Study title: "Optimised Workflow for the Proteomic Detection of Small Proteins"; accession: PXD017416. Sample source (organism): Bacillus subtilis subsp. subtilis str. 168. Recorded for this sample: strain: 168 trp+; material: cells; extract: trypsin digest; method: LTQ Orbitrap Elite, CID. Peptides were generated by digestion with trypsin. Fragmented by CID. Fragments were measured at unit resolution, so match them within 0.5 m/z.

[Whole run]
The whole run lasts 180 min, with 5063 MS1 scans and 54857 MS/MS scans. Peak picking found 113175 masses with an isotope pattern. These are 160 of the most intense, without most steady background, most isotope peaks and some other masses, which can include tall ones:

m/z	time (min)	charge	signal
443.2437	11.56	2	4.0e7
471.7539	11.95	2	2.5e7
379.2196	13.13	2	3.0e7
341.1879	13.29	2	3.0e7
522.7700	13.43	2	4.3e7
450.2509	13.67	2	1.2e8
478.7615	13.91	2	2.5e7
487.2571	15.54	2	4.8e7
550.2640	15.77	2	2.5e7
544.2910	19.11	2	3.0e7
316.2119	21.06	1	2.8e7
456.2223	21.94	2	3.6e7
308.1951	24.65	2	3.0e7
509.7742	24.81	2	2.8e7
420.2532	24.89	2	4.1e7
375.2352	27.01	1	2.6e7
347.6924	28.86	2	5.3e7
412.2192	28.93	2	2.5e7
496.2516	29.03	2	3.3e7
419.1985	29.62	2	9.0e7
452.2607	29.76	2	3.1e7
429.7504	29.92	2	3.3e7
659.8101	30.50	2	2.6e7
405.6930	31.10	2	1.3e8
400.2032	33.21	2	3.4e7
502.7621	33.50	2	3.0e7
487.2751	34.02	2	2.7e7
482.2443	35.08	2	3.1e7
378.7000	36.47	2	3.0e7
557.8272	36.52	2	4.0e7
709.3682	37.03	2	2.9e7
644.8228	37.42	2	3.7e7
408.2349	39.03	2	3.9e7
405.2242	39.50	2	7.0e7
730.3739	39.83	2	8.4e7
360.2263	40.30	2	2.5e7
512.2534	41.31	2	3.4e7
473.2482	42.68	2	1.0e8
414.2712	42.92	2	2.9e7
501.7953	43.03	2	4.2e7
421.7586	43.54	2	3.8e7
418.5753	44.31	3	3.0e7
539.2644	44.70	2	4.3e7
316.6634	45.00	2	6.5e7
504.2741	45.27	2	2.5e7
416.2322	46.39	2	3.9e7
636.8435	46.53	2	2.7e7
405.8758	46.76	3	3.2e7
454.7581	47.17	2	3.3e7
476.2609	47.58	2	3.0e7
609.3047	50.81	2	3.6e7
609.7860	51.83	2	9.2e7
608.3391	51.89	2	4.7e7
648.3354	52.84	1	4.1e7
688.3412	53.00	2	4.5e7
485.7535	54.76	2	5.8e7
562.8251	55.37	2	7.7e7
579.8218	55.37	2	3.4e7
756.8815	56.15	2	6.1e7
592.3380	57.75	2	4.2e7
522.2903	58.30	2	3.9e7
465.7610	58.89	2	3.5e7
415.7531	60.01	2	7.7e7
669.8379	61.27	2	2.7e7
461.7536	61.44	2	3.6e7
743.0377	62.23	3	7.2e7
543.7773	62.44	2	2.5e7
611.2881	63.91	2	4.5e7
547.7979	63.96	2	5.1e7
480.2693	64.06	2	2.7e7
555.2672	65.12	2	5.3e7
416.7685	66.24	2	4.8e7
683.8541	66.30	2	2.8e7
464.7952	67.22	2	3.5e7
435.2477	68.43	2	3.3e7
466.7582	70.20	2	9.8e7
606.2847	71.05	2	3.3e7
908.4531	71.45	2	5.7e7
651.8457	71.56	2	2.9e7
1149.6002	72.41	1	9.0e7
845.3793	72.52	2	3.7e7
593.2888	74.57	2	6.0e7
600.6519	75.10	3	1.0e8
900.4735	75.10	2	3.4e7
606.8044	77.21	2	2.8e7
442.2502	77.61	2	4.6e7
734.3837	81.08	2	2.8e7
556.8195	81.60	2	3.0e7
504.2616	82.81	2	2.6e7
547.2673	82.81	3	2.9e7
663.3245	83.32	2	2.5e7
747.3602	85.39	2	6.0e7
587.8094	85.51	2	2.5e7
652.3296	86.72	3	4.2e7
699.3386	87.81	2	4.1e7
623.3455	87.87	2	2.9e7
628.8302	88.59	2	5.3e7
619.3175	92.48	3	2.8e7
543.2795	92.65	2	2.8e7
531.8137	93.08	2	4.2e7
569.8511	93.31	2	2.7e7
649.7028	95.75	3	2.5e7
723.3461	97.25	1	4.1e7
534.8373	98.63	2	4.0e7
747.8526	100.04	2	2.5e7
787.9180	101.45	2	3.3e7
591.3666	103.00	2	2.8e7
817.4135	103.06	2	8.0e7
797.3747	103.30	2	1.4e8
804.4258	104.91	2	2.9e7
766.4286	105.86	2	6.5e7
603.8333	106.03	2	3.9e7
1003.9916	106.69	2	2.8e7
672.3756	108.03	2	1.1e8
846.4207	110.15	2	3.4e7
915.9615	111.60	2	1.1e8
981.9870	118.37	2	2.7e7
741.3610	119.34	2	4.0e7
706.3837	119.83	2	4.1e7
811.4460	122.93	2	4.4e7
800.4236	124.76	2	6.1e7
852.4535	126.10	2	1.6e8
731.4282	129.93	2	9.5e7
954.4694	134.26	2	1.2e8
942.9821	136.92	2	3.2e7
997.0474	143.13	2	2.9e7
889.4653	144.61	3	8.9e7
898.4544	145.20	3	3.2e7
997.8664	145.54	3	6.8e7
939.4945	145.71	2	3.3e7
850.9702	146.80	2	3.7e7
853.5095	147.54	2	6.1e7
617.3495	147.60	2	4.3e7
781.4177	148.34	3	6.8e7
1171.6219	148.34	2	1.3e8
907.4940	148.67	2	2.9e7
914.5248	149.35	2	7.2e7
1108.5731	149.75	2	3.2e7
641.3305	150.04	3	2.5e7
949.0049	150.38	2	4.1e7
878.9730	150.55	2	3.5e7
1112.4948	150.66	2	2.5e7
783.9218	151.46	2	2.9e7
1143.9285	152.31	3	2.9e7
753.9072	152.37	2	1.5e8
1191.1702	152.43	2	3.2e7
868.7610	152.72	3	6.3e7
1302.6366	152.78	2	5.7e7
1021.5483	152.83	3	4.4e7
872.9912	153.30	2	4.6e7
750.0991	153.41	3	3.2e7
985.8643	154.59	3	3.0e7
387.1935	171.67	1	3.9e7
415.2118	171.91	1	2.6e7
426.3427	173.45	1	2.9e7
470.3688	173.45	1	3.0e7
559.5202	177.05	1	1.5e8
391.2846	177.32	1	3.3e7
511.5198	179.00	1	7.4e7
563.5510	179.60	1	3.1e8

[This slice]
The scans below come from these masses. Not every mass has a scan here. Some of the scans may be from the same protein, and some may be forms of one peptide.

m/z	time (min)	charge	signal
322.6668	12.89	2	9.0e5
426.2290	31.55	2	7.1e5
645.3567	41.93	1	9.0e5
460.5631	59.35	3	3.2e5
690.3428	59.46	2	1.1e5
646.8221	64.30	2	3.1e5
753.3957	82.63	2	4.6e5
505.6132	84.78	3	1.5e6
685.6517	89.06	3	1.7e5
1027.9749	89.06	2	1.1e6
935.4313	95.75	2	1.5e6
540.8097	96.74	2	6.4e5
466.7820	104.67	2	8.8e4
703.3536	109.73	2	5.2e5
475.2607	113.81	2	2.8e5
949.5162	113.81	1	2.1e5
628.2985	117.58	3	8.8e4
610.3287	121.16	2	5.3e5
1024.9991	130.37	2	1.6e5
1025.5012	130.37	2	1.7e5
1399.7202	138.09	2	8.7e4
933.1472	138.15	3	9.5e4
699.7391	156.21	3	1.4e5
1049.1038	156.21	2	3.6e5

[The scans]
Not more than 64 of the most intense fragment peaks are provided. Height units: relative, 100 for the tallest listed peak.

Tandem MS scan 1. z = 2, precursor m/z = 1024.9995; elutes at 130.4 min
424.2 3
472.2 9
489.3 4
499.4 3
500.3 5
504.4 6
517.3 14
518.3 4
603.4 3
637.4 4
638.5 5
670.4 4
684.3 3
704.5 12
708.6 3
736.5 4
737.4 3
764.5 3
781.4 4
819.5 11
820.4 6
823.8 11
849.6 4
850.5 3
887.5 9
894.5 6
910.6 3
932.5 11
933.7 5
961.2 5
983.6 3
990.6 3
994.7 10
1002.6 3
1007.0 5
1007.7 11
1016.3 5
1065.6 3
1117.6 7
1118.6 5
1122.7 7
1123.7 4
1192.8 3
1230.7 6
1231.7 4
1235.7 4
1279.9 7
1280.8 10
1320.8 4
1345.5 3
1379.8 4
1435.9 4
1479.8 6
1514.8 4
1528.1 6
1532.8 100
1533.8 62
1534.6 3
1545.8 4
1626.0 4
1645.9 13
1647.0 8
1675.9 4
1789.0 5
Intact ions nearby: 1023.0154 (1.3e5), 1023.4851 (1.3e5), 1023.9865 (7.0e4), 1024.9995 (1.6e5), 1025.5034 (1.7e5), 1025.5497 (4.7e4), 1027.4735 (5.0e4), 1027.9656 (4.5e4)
Peaks accounted for:
y4: 504.4
y5: 603.4
y6: 704.5
y7: 819.5
y8: 932.5
y11: 1320.8
y13: 1532.8
y14: 1645.9
y14^2: 823.8
y15^2: 887.5
y16^2: 961.2
b5: 517.3
b10: 1117.6
b11: 1230.7
b14: 1545.8
y13-H2O: 1514.8
b5-H2O: 499.4
b5-NH3: 500.3
a5: 489.3
a9: 990.6
b5 M+1: 518.3
y7 M+1: 820.4
y8 M+1: 933.7
b10 M+1: 1118.6
b11 M+1: 1231.7
y13 M+1: 1533.8
y14 M+1: 1647.0
Peptide matches: {"AGFQLPDC[Carbamidomethyl]EVLDTVELSR": "99%"}

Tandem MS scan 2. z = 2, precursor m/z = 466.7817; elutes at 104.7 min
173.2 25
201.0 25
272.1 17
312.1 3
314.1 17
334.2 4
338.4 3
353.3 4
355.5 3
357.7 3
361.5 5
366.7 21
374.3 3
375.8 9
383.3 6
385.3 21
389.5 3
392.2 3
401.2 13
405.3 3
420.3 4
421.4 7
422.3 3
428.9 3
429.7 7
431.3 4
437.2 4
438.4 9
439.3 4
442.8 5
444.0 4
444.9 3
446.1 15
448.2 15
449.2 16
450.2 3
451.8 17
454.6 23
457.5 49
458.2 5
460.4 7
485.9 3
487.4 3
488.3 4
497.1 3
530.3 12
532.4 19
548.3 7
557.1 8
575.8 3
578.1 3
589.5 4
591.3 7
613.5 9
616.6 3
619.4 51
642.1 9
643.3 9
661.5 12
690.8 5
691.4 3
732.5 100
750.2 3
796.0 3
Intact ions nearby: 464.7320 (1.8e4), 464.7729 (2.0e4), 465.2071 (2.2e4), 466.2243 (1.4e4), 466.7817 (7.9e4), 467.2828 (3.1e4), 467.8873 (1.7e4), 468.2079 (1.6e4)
Peaks accounted for:
y2: 272.1
y3: 385.3
y4: 532.4
y5: 619.4
y6: 732.5
y6^2: 366.7
b2: 201.0
b3: 314.1
b4: 401.2
b5: 548.3
b6: 661.5
b4-H2O: 383.3
b5-H2O: 530.3
b6-H2O: 643.3
a2: 173.2
parent-H2O^2: 457.5
Peptide matches: {"SILSFLPR": "99%"}

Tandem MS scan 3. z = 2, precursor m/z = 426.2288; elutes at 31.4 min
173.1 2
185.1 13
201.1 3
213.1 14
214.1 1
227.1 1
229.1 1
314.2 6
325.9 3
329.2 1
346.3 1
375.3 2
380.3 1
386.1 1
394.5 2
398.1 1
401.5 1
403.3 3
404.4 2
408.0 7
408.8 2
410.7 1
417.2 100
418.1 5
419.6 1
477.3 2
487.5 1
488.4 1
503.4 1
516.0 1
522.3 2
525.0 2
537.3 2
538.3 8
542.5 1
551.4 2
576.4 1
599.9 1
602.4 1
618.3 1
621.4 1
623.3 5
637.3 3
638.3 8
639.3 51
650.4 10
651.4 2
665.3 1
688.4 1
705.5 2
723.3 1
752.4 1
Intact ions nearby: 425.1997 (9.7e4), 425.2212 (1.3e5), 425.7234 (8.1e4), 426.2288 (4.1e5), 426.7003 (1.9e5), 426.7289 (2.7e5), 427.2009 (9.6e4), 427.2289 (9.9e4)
Peaks accounted for:
y3: 375.3
y4: 538.3
b2: 201.1
b3: 314.2
parent-H2O^2: 417.2
Peptide matches: {"EAIYVEK": "50%", "something else": "50%"}

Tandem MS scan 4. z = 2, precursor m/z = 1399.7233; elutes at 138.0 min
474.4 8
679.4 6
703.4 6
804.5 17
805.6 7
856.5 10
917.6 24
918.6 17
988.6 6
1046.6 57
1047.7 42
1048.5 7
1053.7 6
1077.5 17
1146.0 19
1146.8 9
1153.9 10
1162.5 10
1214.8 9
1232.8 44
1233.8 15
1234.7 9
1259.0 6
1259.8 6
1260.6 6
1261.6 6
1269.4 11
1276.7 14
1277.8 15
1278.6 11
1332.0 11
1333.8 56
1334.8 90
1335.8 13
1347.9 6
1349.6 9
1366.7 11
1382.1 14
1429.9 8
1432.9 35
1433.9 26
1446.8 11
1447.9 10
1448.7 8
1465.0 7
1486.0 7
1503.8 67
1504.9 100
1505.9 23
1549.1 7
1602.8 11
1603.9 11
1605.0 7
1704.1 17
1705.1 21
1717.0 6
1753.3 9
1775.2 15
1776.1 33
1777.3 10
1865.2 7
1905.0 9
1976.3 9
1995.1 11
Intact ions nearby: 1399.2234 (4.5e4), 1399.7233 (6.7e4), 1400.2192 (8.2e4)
Peaks accounted for:
y4: 474.4
y6: 703.4
y7: 804.5
y8: 917.6
y9: 1046.6
y10: 1146.0
y11: 1232.8
y12: 1333.8
y13: 1432.9
y14: 1503.8
y15: 1602.8
y16: 1704.1
y17: 1775.2
y24^2: 1269.4
b14: 1465.0
y11-H2O: 1214.8
y14-H2O: 1486.0
b6-NH3: 679.4
b10-NH3: 1077.5
b12-H2O: 1276.7
b12-NH3: 1277.8
b13-H2O: 1347.9
b14-H2O: 1446.8
b15-NH3: 1549.1
b19-H2O: 1976.3
y7 M+1: 805.6
y8 M+1: 918.6
y9 M+1: 1047.7
y10 M+1: 1146.8
y11 M+1: 1233.8
b12-NH3 M+1: 1278.6
y13 M+1: 1433.9
y15 M+1: 1603.9
y16 M+1: 1705.1
Peptide matches: {"IFNTYGPTEATVAVTSVEITNDVISR picked at isotope +1": "70%", "IFN[Deamidated]TYGPTEATVAVTSVEITNDVISR": "30%"}

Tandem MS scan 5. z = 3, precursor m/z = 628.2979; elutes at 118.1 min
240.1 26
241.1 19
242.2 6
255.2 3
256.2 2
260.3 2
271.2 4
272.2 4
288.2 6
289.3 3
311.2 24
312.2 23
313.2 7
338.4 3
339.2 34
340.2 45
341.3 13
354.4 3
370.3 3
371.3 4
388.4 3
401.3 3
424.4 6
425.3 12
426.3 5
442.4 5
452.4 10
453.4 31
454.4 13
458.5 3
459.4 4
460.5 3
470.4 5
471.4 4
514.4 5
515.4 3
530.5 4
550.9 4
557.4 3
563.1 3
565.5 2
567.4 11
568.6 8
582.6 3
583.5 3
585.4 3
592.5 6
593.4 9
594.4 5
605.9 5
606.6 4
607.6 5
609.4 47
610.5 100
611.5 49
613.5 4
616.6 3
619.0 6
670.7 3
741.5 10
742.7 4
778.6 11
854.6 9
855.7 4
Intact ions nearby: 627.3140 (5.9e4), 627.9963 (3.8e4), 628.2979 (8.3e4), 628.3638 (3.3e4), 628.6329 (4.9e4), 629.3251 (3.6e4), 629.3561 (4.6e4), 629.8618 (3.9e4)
Peaks accounted for: no ion series assigned
Peptide matches: no reliable match

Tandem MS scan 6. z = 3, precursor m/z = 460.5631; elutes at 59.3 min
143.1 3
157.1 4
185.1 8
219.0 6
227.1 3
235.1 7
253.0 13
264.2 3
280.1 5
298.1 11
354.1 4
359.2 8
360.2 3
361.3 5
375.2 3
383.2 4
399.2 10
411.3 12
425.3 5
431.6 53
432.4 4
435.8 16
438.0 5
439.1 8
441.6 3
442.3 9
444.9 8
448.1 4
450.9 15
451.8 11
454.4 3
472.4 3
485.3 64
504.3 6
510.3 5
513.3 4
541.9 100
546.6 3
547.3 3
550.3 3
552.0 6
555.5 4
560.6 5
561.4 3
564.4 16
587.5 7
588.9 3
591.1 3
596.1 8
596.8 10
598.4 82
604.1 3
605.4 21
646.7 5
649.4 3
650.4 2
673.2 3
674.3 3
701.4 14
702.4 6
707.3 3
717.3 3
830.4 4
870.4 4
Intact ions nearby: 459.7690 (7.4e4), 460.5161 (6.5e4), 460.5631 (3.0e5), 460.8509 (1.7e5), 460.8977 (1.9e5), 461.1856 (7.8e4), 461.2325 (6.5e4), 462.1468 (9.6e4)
Peaks accounted for:
y2: 253.0
y4: 513.3
y6: 707.3
y7: 870.4
y7^2: 435.8
y8^2: 485.3
y9^2: 541.9
y10^2: 598.4
y10^3: 399.2
y11^3: 431.6
b2: 185.1
b3: 298.1
b4: 411.3
b5: 510.3
b6: 673.2
b10^2: 564.4
b3-H2O: 280.1
a2: 157.1
Peptide matches: {"SPILVYGHMEPH": "99%"}

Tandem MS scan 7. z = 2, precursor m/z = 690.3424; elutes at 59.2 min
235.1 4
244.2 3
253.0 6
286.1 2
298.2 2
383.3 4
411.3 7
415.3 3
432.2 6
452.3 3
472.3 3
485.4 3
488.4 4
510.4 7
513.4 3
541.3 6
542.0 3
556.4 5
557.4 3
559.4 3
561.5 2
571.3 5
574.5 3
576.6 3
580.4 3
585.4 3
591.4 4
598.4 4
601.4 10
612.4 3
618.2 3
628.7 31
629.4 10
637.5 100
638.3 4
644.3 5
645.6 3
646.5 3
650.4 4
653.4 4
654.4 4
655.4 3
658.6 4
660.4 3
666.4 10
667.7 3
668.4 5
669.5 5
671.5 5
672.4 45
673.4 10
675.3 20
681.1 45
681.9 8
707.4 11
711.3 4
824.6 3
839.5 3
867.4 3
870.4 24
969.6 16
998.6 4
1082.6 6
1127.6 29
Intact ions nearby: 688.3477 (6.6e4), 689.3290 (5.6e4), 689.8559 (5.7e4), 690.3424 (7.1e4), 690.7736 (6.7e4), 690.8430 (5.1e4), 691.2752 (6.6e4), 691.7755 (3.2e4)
The same neutral mass as scan 6, in a different charge state and at about the same time. Shared peaks include scan 6's b3, b4, b5, y4, y6, y7 and y10^2.
Peaks accounted for:
y4: 513.4
y5: 650.4
y6: 707.4
y7: 870.4
y8: 969.6
y9: 1082.6
y10^2: 598.4
b3: 298.2
b4: 411.3
b5: 510.4
b9: 998.6
b10: 1127.6
a4: 383.3
a8: 839.5
parent-H2O^2: 681.1
Peptide matches: {"SPILVYGHMEPH": "99%"}

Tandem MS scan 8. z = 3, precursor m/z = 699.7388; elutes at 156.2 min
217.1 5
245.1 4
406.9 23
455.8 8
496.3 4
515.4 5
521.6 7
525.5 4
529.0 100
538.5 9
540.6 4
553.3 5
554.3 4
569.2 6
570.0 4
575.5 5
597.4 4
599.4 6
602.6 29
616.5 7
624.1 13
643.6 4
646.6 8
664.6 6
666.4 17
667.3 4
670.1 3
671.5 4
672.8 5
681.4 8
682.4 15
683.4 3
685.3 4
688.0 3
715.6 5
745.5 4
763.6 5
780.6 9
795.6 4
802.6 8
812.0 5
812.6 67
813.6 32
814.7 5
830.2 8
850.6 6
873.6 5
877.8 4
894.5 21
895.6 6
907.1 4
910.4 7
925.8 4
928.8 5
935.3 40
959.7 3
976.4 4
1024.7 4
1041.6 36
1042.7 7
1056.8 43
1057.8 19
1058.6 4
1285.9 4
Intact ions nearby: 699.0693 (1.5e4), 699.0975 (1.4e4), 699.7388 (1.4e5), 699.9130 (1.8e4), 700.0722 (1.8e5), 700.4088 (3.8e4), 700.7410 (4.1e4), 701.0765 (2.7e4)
Peaks accounted for:
y5: 515.4
y6: 616.5
y7: 715.6
y8: 812.6
y8^2: 406.9
y9: 959.7
y10: 1056.8
y10^2: 529.0
y11^2: 602.6
y14^2: 780.6
y15^2: 830.2
y17^2: 935.3
b5: 538.5
b6: 666.4
b8: 894.5
b9: 1041.6
b11: 1285.9
b11^2: 643.6
y8-NH3: 795.6
b6 M+1: 667.3
y8 M+1: 813.6
b8 M+1: 895.6
b9 M+1: 1042.7
y10 M+1: 1057.8
Peptide matches: {"DLPIVQDLFPFPVTAAILK": "99%"}

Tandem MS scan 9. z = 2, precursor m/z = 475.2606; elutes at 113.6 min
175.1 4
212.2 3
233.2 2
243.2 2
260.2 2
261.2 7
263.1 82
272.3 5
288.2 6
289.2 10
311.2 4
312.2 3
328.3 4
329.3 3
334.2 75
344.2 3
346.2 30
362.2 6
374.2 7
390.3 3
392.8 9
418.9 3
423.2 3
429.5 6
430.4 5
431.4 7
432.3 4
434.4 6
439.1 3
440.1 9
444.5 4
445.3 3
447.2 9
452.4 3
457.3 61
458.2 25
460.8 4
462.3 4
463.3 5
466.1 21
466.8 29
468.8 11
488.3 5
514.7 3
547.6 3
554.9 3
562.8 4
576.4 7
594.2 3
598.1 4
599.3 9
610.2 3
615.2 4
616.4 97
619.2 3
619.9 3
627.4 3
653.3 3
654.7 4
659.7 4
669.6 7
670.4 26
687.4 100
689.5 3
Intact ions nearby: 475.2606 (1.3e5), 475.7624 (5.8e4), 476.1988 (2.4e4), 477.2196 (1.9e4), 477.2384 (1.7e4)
Peaks accounted for:
y2: 263.1
y3: 334.2
y4: 462.3
y5: 576.4
b2: 261.2
b3: 374.2
b4: 488.3
b5: 616.4
b6: 687.4
b2-H2O: 243.2
b5-NH3: 599.3
b6-NH3: 670.4
a2: 233.2
a3: 346.2
parent-H2O^2: 466.1
Peptide matches: {"IFLNQAPF": "99%"}

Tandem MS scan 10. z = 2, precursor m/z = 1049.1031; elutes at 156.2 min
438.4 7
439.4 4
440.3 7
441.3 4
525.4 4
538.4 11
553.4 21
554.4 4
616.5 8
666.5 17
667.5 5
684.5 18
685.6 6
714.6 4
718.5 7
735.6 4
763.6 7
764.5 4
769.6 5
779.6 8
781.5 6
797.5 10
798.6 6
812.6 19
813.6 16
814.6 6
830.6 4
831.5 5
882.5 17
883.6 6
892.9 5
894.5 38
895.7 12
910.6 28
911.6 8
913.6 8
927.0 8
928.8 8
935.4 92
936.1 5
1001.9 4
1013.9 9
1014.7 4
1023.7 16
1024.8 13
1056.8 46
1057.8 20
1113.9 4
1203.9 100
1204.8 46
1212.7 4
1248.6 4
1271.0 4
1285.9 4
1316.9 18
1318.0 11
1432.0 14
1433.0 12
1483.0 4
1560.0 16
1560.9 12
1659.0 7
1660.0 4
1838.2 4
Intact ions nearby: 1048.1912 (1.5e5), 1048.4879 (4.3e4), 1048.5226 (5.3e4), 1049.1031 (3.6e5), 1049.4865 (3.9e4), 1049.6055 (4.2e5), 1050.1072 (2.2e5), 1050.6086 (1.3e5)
Same neutral mass as scan 8, at another charge and at about the same time. Shared peaks include scan 8's b5, b6, b8, b11, y6, y8, y10 and y17^2.
Peaks accounted for:
y6: 616.5
y8: 812.6
y10: 1056.8
y11: 1203.9
y12: 1316.9
y13: 1432.0
y14: 1560.0
y15: 1659.0
y17^2: 935.4
b5: 538.4
b6: 666.5
b7: 781.5
b8: 894.5
b11: 1285.9
b17: 1838.2
b7-H2O: 763.6
b9-H2O: 1023.7
b6 M+1: 667.5
b8 M+1: 895.7
b9-H2O M+1: 1024.8
y10 M+1: 1057.8
y11 M+1: 1204.8
y12 M+1: 1318.0
y13 M+1: 1433.0
y14 M+1: 1560.9
y15 M+1: 1660.0
Peptide matches: {"DLPIVQDLFPFPVTAAILK": "99%"}

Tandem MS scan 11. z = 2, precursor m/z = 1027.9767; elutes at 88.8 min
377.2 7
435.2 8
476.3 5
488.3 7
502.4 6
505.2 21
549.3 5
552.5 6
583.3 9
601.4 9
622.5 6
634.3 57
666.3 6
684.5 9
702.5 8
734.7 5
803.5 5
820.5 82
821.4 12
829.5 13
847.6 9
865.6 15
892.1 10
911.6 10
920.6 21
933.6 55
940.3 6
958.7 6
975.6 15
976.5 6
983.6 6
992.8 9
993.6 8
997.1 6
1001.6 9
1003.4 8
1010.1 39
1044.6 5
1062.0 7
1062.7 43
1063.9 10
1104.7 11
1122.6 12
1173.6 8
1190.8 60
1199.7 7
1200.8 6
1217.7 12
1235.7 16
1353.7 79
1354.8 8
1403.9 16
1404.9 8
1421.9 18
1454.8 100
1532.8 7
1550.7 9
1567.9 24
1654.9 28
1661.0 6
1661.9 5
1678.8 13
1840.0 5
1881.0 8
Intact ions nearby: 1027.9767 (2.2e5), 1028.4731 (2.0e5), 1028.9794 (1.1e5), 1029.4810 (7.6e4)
Peaks accounted for:
y3: 377.2
y4: 505.2
y5: 634.3
y6: 820.5
y7: 933.6
y8: 1062.7
y9: 1190.8
y10: 1353.7
y11: 1454.8
y12: 1567.9
y13: 1654.9
y14^2: 892.1
y15: 1840.0
y15^2: 920.6
b6: 601.4
b7: 702.5
b8: 865.6
b9: 993.6
b10: 1122.6
b11: 1235.7
b12: 1421.9
b13: 1550.7
b14: 1678.8
b16: 1881.0
y6-NH3: 803.5
y8-H2O: 1044.6
y9-NH3: 1173.6
y15-H2O^2: 911.6
b6-H2O: 583.3
b7-H2O: 684.5
b8-H2O: 847.6
b9-H2O: 975.6
b10-H2O: 1104.7
b11-H2O: 1217.7
b12-H2O: 1403.9
b13-H2O: 1532.8
b14-H2O: 1661.0
y6 M+1: 821.4
y10 M+1: 1354.8
b12-H2O M+1: 1404.9
Peptide matches: {"SQGQSLTYQELWEQSDR": "99%"}

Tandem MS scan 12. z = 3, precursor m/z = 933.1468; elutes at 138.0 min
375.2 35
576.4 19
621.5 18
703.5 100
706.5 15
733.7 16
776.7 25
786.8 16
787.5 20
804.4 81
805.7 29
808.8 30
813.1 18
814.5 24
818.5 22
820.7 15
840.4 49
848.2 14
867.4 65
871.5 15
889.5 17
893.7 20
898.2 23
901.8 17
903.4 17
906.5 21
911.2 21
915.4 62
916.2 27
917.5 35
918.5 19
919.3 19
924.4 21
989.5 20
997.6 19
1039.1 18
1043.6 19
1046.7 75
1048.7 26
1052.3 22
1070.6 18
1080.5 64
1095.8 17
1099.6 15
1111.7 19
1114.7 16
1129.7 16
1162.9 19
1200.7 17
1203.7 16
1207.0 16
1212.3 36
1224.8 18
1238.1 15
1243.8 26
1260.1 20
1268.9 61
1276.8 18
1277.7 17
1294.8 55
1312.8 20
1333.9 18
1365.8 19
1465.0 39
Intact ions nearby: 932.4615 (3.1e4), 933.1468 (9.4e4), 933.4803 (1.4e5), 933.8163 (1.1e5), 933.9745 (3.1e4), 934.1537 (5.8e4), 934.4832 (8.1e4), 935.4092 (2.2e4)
Peaks accounted for:
y6: 703.5
y7: 804.4
y8: 917.5
y9: 1046.7
y21^2: 1080.5
b12: 1294.8
b13: 1365.8
b14: 1465.0
b19^2: 997.6
b22^2: 1162.9
b24^2: 1268.9
y7-NH3: 787.5
b17-H2O^2: 867.4
b20-H2O^2: 1039.1
y3 or b3: 375.2
y23^2 or b23^2: 1212.3
y12 or y25-H2O^2: 1333.9
y8 M+1: 918.5
Peptide matches: {"IFNTYGPTEATVAVTSVEITNDVISR": "90%"}

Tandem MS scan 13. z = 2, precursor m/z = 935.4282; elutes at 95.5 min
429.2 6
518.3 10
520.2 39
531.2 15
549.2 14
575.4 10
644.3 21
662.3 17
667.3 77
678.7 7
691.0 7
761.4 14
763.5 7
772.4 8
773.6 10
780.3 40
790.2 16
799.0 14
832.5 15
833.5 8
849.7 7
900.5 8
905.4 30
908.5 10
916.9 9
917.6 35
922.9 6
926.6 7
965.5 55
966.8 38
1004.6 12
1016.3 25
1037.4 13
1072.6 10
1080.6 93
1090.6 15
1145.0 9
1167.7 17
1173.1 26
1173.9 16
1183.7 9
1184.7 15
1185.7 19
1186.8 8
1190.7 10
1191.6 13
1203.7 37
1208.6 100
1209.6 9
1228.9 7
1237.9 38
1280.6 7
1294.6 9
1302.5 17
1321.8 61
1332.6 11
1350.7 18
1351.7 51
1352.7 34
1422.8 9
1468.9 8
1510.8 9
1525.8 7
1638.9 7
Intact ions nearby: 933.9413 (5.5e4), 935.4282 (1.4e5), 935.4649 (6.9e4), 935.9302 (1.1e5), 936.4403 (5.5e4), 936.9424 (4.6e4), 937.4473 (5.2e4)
Peaks accounted for:
y4: 520.2
y5: 667.3
y6: 780.3
y7: 908.5
y8: 965.5
y9: 1080.6
y10: 1208.6
y11: 1321.8
y12: 1468.9
y13: 1525.8
y14^2: 799.0
b6: 549.2
b7: 662.3
b9: 905.4
b11: 1090.6
b12: 1203.7
b13: 1350.7
b14: 1510.8
b15: 1638.9
y10-NH3: 1191.6
b6-H2O: 531.2
b7-H2O: 644.3
b8-H2O: 772.4
b11-H2O: 1072.6
b12-H2O: 1185.7
b13-H2O: 1332.6
b8 or y14-H2O^2: 790.2
parent-H2O^2: 926.6
b12-H2O M+1: 1186.8
y10 M+1: 1209.6
Peptide matches: {"TGDAGFIQDGQIFC[Carbamidomethyl]QGR": "99%"}

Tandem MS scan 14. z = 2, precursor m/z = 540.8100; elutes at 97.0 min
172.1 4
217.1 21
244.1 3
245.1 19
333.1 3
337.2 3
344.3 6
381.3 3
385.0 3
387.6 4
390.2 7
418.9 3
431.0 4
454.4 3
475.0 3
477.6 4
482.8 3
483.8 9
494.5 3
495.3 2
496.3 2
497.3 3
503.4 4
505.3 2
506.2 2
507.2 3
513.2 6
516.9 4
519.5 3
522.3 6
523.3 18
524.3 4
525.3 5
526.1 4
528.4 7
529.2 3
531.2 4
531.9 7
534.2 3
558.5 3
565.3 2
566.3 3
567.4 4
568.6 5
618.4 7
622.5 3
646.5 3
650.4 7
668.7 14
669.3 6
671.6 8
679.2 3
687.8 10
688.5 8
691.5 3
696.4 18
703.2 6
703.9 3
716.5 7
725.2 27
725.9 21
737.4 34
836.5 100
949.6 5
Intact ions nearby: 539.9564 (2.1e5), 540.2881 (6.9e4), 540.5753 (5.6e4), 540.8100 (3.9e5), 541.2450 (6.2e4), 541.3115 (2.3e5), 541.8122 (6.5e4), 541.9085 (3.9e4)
Peaks accounted for:
y4: 390.2
y5: 503.4
y6: 650.4
y7: 737.4
y8: 836.5
y9: 949.6
b2: 245.1
b3: 344.3
b6: 691.5
a2: 217.1
Peptide matches: {"MIVSFLGSVK": "99%"}

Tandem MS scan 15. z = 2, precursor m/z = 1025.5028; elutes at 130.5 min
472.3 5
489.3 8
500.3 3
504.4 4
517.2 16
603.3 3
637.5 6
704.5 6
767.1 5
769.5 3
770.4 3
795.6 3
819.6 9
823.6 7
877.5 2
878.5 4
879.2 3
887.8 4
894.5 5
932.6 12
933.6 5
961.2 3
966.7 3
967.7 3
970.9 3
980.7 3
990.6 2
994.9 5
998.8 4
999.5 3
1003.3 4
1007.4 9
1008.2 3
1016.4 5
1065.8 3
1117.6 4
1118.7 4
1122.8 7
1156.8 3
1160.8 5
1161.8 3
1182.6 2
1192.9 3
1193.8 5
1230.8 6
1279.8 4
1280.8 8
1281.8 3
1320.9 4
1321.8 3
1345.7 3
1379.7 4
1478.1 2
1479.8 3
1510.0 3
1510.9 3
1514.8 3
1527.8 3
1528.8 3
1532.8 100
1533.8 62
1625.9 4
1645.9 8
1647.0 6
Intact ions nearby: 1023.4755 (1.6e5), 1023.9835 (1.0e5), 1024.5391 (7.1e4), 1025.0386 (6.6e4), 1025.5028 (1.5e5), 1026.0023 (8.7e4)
Peaks accounted for:
y4: 504.4
y5: 603.3
y6: 704.5
y7: 819.6
y8: 932.6
y10: 1160.8
y11: 1320.9
y13: 1532.8
y14: 1645.9
y14^2: 823.6
y16^2: 961.2
b5: 517.2
b10: 1117.6
b11: 1230.8
b12: 1345.7
y13-H2O: 1514.8
b5-NH3: 500.3
b14-H2O: 1527.8
b14-NH3: 1528.8
a5: 489.3
y8 M+1: 933.6
y10 M+1: 1161.8
y11 M+1: 1321.8
y13 M+1: 1533.8
Peptide matches: {"AGFQLPDC[Carbamidomethyl]EVLDTVELSR picked at isotope +1": "99%"}

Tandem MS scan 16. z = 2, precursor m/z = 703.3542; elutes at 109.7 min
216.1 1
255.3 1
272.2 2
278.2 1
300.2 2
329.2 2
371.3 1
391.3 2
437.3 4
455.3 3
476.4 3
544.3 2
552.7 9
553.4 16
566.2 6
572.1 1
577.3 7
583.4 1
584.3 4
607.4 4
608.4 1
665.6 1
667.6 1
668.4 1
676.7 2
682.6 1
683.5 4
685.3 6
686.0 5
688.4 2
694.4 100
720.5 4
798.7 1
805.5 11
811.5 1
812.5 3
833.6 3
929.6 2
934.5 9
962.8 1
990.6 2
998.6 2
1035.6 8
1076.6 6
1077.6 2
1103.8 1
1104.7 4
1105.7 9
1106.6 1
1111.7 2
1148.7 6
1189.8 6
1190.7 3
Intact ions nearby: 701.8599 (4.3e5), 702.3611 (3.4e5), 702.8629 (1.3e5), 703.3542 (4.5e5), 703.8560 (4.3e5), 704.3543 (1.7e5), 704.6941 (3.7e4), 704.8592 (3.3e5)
Peaks accounted for:
y2: 278.2
y3: 391.3
y4: 577.3
y6: 805.5
y7: 934.5
y8: 1035.6
y9: 1148.7
b4-NH3: 455.3
b5-NH3: 584.3
b6-NH3: 683.5
b7-NH3: 812.5
parent-H2O^2: 694.4
Peptide matches: {"QELTEVEWLMK": "99%"}

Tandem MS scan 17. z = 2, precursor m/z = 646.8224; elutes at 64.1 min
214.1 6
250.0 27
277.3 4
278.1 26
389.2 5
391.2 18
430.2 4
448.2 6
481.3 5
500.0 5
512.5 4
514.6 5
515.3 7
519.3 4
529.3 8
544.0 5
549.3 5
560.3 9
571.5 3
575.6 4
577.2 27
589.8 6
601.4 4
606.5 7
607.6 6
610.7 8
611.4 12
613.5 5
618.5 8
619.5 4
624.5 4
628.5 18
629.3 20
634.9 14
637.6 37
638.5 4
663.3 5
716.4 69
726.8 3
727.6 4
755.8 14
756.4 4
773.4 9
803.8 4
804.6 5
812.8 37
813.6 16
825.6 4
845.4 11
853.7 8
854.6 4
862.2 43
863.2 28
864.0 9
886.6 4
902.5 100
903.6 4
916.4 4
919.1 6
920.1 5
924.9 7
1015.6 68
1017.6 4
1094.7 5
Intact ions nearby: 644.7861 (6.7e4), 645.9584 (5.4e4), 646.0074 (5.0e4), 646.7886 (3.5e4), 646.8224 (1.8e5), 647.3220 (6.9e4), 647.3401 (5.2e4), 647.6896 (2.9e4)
Peaks accounted for:
y6: 716.4
y7: 845.4
y8: 902.5
y9: 1015.6
y10^2: 589.8
b2: 278.1
b3: 391.2
b4: 448.2
b5: 577.2
b8: 916.4
b9: 1017.6
y5-H2O: 601.4
b4-H2O: 430.2
b5-NH3: 560.3
a2: 250.0
a5: 549.3
parent-H2O^2: 637.6
y8 M+1: 903.6
Peptide matches: {"[Carbamidomethyl]-GYLGEPELTEK": "65%", "something else": "35%"}

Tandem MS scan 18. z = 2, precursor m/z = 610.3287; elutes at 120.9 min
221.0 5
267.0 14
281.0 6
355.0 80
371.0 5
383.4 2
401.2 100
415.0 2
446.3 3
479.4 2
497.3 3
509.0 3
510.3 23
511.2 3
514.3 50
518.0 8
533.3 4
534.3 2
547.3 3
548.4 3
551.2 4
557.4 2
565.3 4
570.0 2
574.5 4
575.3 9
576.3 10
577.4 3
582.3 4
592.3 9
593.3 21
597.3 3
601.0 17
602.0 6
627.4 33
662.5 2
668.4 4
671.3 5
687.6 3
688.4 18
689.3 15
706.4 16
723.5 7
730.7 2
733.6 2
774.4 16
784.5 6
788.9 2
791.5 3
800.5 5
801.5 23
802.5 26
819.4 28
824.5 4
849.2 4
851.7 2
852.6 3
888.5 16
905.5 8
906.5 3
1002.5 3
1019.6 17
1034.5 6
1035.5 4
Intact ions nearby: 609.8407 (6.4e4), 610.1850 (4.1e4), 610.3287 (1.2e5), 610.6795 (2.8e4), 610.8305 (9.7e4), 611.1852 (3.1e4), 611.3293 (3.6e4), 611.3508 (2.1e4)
Peaks accounted for:
y5: 593.3
y6: 706.4
y7: 819.4
b4: 401.2
b5: 514.3
b6: 627.4
y5-NH3: 576.3
y6-H2O: 688.4
y7-H2O: 801.5
y7-NH3: 802.5
y5-NH3 M+1: 577.4
Peptide matches: {"ALSELLPGYEK": "30%", "something else": "70%"}

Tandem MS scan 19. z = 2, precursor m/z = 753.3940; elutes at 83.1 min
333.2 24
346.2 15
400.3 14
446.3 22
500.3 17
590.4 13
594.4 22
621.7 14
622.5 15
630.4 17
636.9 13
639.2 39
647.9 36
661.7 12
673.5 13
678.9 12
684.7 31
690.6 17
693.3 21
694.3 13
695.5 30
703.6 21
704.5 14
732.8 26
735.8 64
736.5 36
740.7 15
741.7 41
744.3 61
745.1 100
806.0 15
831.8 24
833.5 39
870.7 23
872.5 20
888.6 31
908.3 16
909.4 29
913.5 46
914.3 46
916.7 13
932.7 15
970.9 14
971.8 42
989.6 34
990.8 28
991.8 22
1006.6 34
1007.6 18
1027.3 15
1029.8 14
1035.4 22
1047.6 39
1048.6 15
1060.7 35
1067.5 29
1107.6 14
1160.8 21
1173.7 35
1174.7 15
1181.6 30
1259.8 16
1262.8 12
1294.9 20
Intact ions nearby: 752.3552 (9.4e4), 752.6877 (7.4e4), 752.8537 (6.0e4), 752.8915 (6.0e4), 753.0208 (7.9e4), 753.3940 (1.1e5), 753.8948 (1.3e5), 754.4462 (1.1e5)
Peaks accounted for:
y8: 833.5
y9: 932.7
y10: 1047.6
y11: 1160.8
y12: 1259.8
y12^2: 630.4
b3: 346.2
b6: 673.5
b12: 1262.8
parent-H2O^2: 744.3
y10 M+1: 1048.6
Peptide matches: {"FVVIDVETTGNSPK": "99%"}

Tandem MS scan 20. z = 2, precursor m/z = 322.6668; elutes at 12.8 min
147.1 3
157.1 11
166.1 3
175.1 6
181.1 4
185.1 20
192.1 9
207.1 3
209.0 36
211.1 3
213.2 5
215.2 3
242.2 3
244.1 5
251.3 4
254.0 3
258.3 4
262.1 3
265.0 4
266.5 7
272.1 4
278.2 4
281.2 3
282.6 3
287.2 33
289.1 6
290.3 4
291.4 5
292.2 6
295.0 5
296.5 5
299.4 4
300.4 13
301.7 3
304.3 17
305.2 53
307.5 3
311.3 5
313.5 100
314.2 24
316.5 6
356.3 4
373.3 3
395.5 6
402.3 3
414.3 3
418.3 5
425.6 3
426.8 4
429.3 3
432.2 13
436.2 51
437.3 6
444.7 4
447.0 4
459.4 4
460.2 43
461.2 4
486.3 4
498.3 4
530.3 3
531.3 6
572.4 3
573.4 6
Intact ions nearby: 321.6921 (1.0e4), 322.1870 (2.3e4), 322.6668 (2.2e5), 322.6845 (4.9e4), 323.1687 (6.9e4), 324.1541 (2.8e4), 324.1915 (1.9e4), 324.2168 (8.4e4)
Peaks accounted for: no ion series assigned
Peptide matches: unidentified

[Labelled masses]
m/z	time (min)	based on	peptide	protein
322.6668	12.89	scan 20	unassigned	-
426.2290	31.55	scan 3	EAIYVEK (only a guess)	kipR, if the peptide is right
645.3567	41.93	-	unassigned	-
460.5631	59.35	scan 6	SPILVYGHMEPH	dltA
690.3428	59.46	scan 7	SPILVYGHMEPH	dltA
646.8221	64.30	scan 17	[Carbamidomethyl]-GYLGEPELTEK (uncertain)	dltA, if the peptide is right
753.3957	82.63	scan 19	FVVIDVETTGNSPK	dinG
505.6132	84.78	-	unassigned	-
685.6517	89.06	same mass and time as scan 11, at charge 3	SQGQSLTYQELWEQSDR	dltA
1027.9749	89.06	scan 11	SQGQSLTYQELWEQSDR	dltA
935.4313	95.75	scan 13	TGDAGFIQDGQIFC[Carbamidomethyl]QGR	dltA
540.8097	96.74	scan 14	MIVSFLGSVK	dltA
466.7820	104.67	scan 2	SILSFLPR	kipR
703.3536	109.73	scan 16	QELTEVEWLMK	yjcS
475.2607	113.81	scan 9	IFLNQAPF	dltA
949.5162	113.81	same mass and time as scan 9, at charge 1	IFLNQAPF	dltA
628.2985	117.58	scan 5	unassigned	-
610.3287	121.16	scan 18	ALSELLPGYEK (only a guess)	a variant or close relative of dinG, if the peptide is right
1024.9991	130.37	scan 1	AGFQLPDC[Carbamidomethyl]EVLDTVELSR	dinG
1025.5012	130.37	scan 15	AGFQLPDC[Carbamidomethyl]EVLDTVELSR picked at isotope +1	dinG
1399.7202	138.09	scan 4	IFNTYGPTEATVAVTSVEITNDVISR picked at isotope +1 (uncertain)	dltA
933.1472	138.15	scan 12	IFNTYGPTEATVAVTSVEITNDVISR	dltA
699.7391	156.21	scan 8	DLPIVQDLFPFPVTAAILK	dinG
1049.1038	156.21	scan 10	DLPIVQDLFPFPVTAAILK	dinG

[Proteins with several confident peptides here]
- Scans 1, 8, 10, 15 and 19: 3 peptides of 3'-5' exonuclease DinG (dinG, P54394). These scans cover residues 6-19, 107-124 and 326-344 of its 931 residues. Scan 18 may belong here too.
- Scans 4, 6, 7, 9, 11, 12, 13 and 14: 6 peptides of D-alanine--D-alanyl carrier protein ligase (dltA, P39581). These scans cover residues 22-38, 53-74, 186-193, 289-314 and 380-396 of its 503 residues. Scan 17 may belong here too.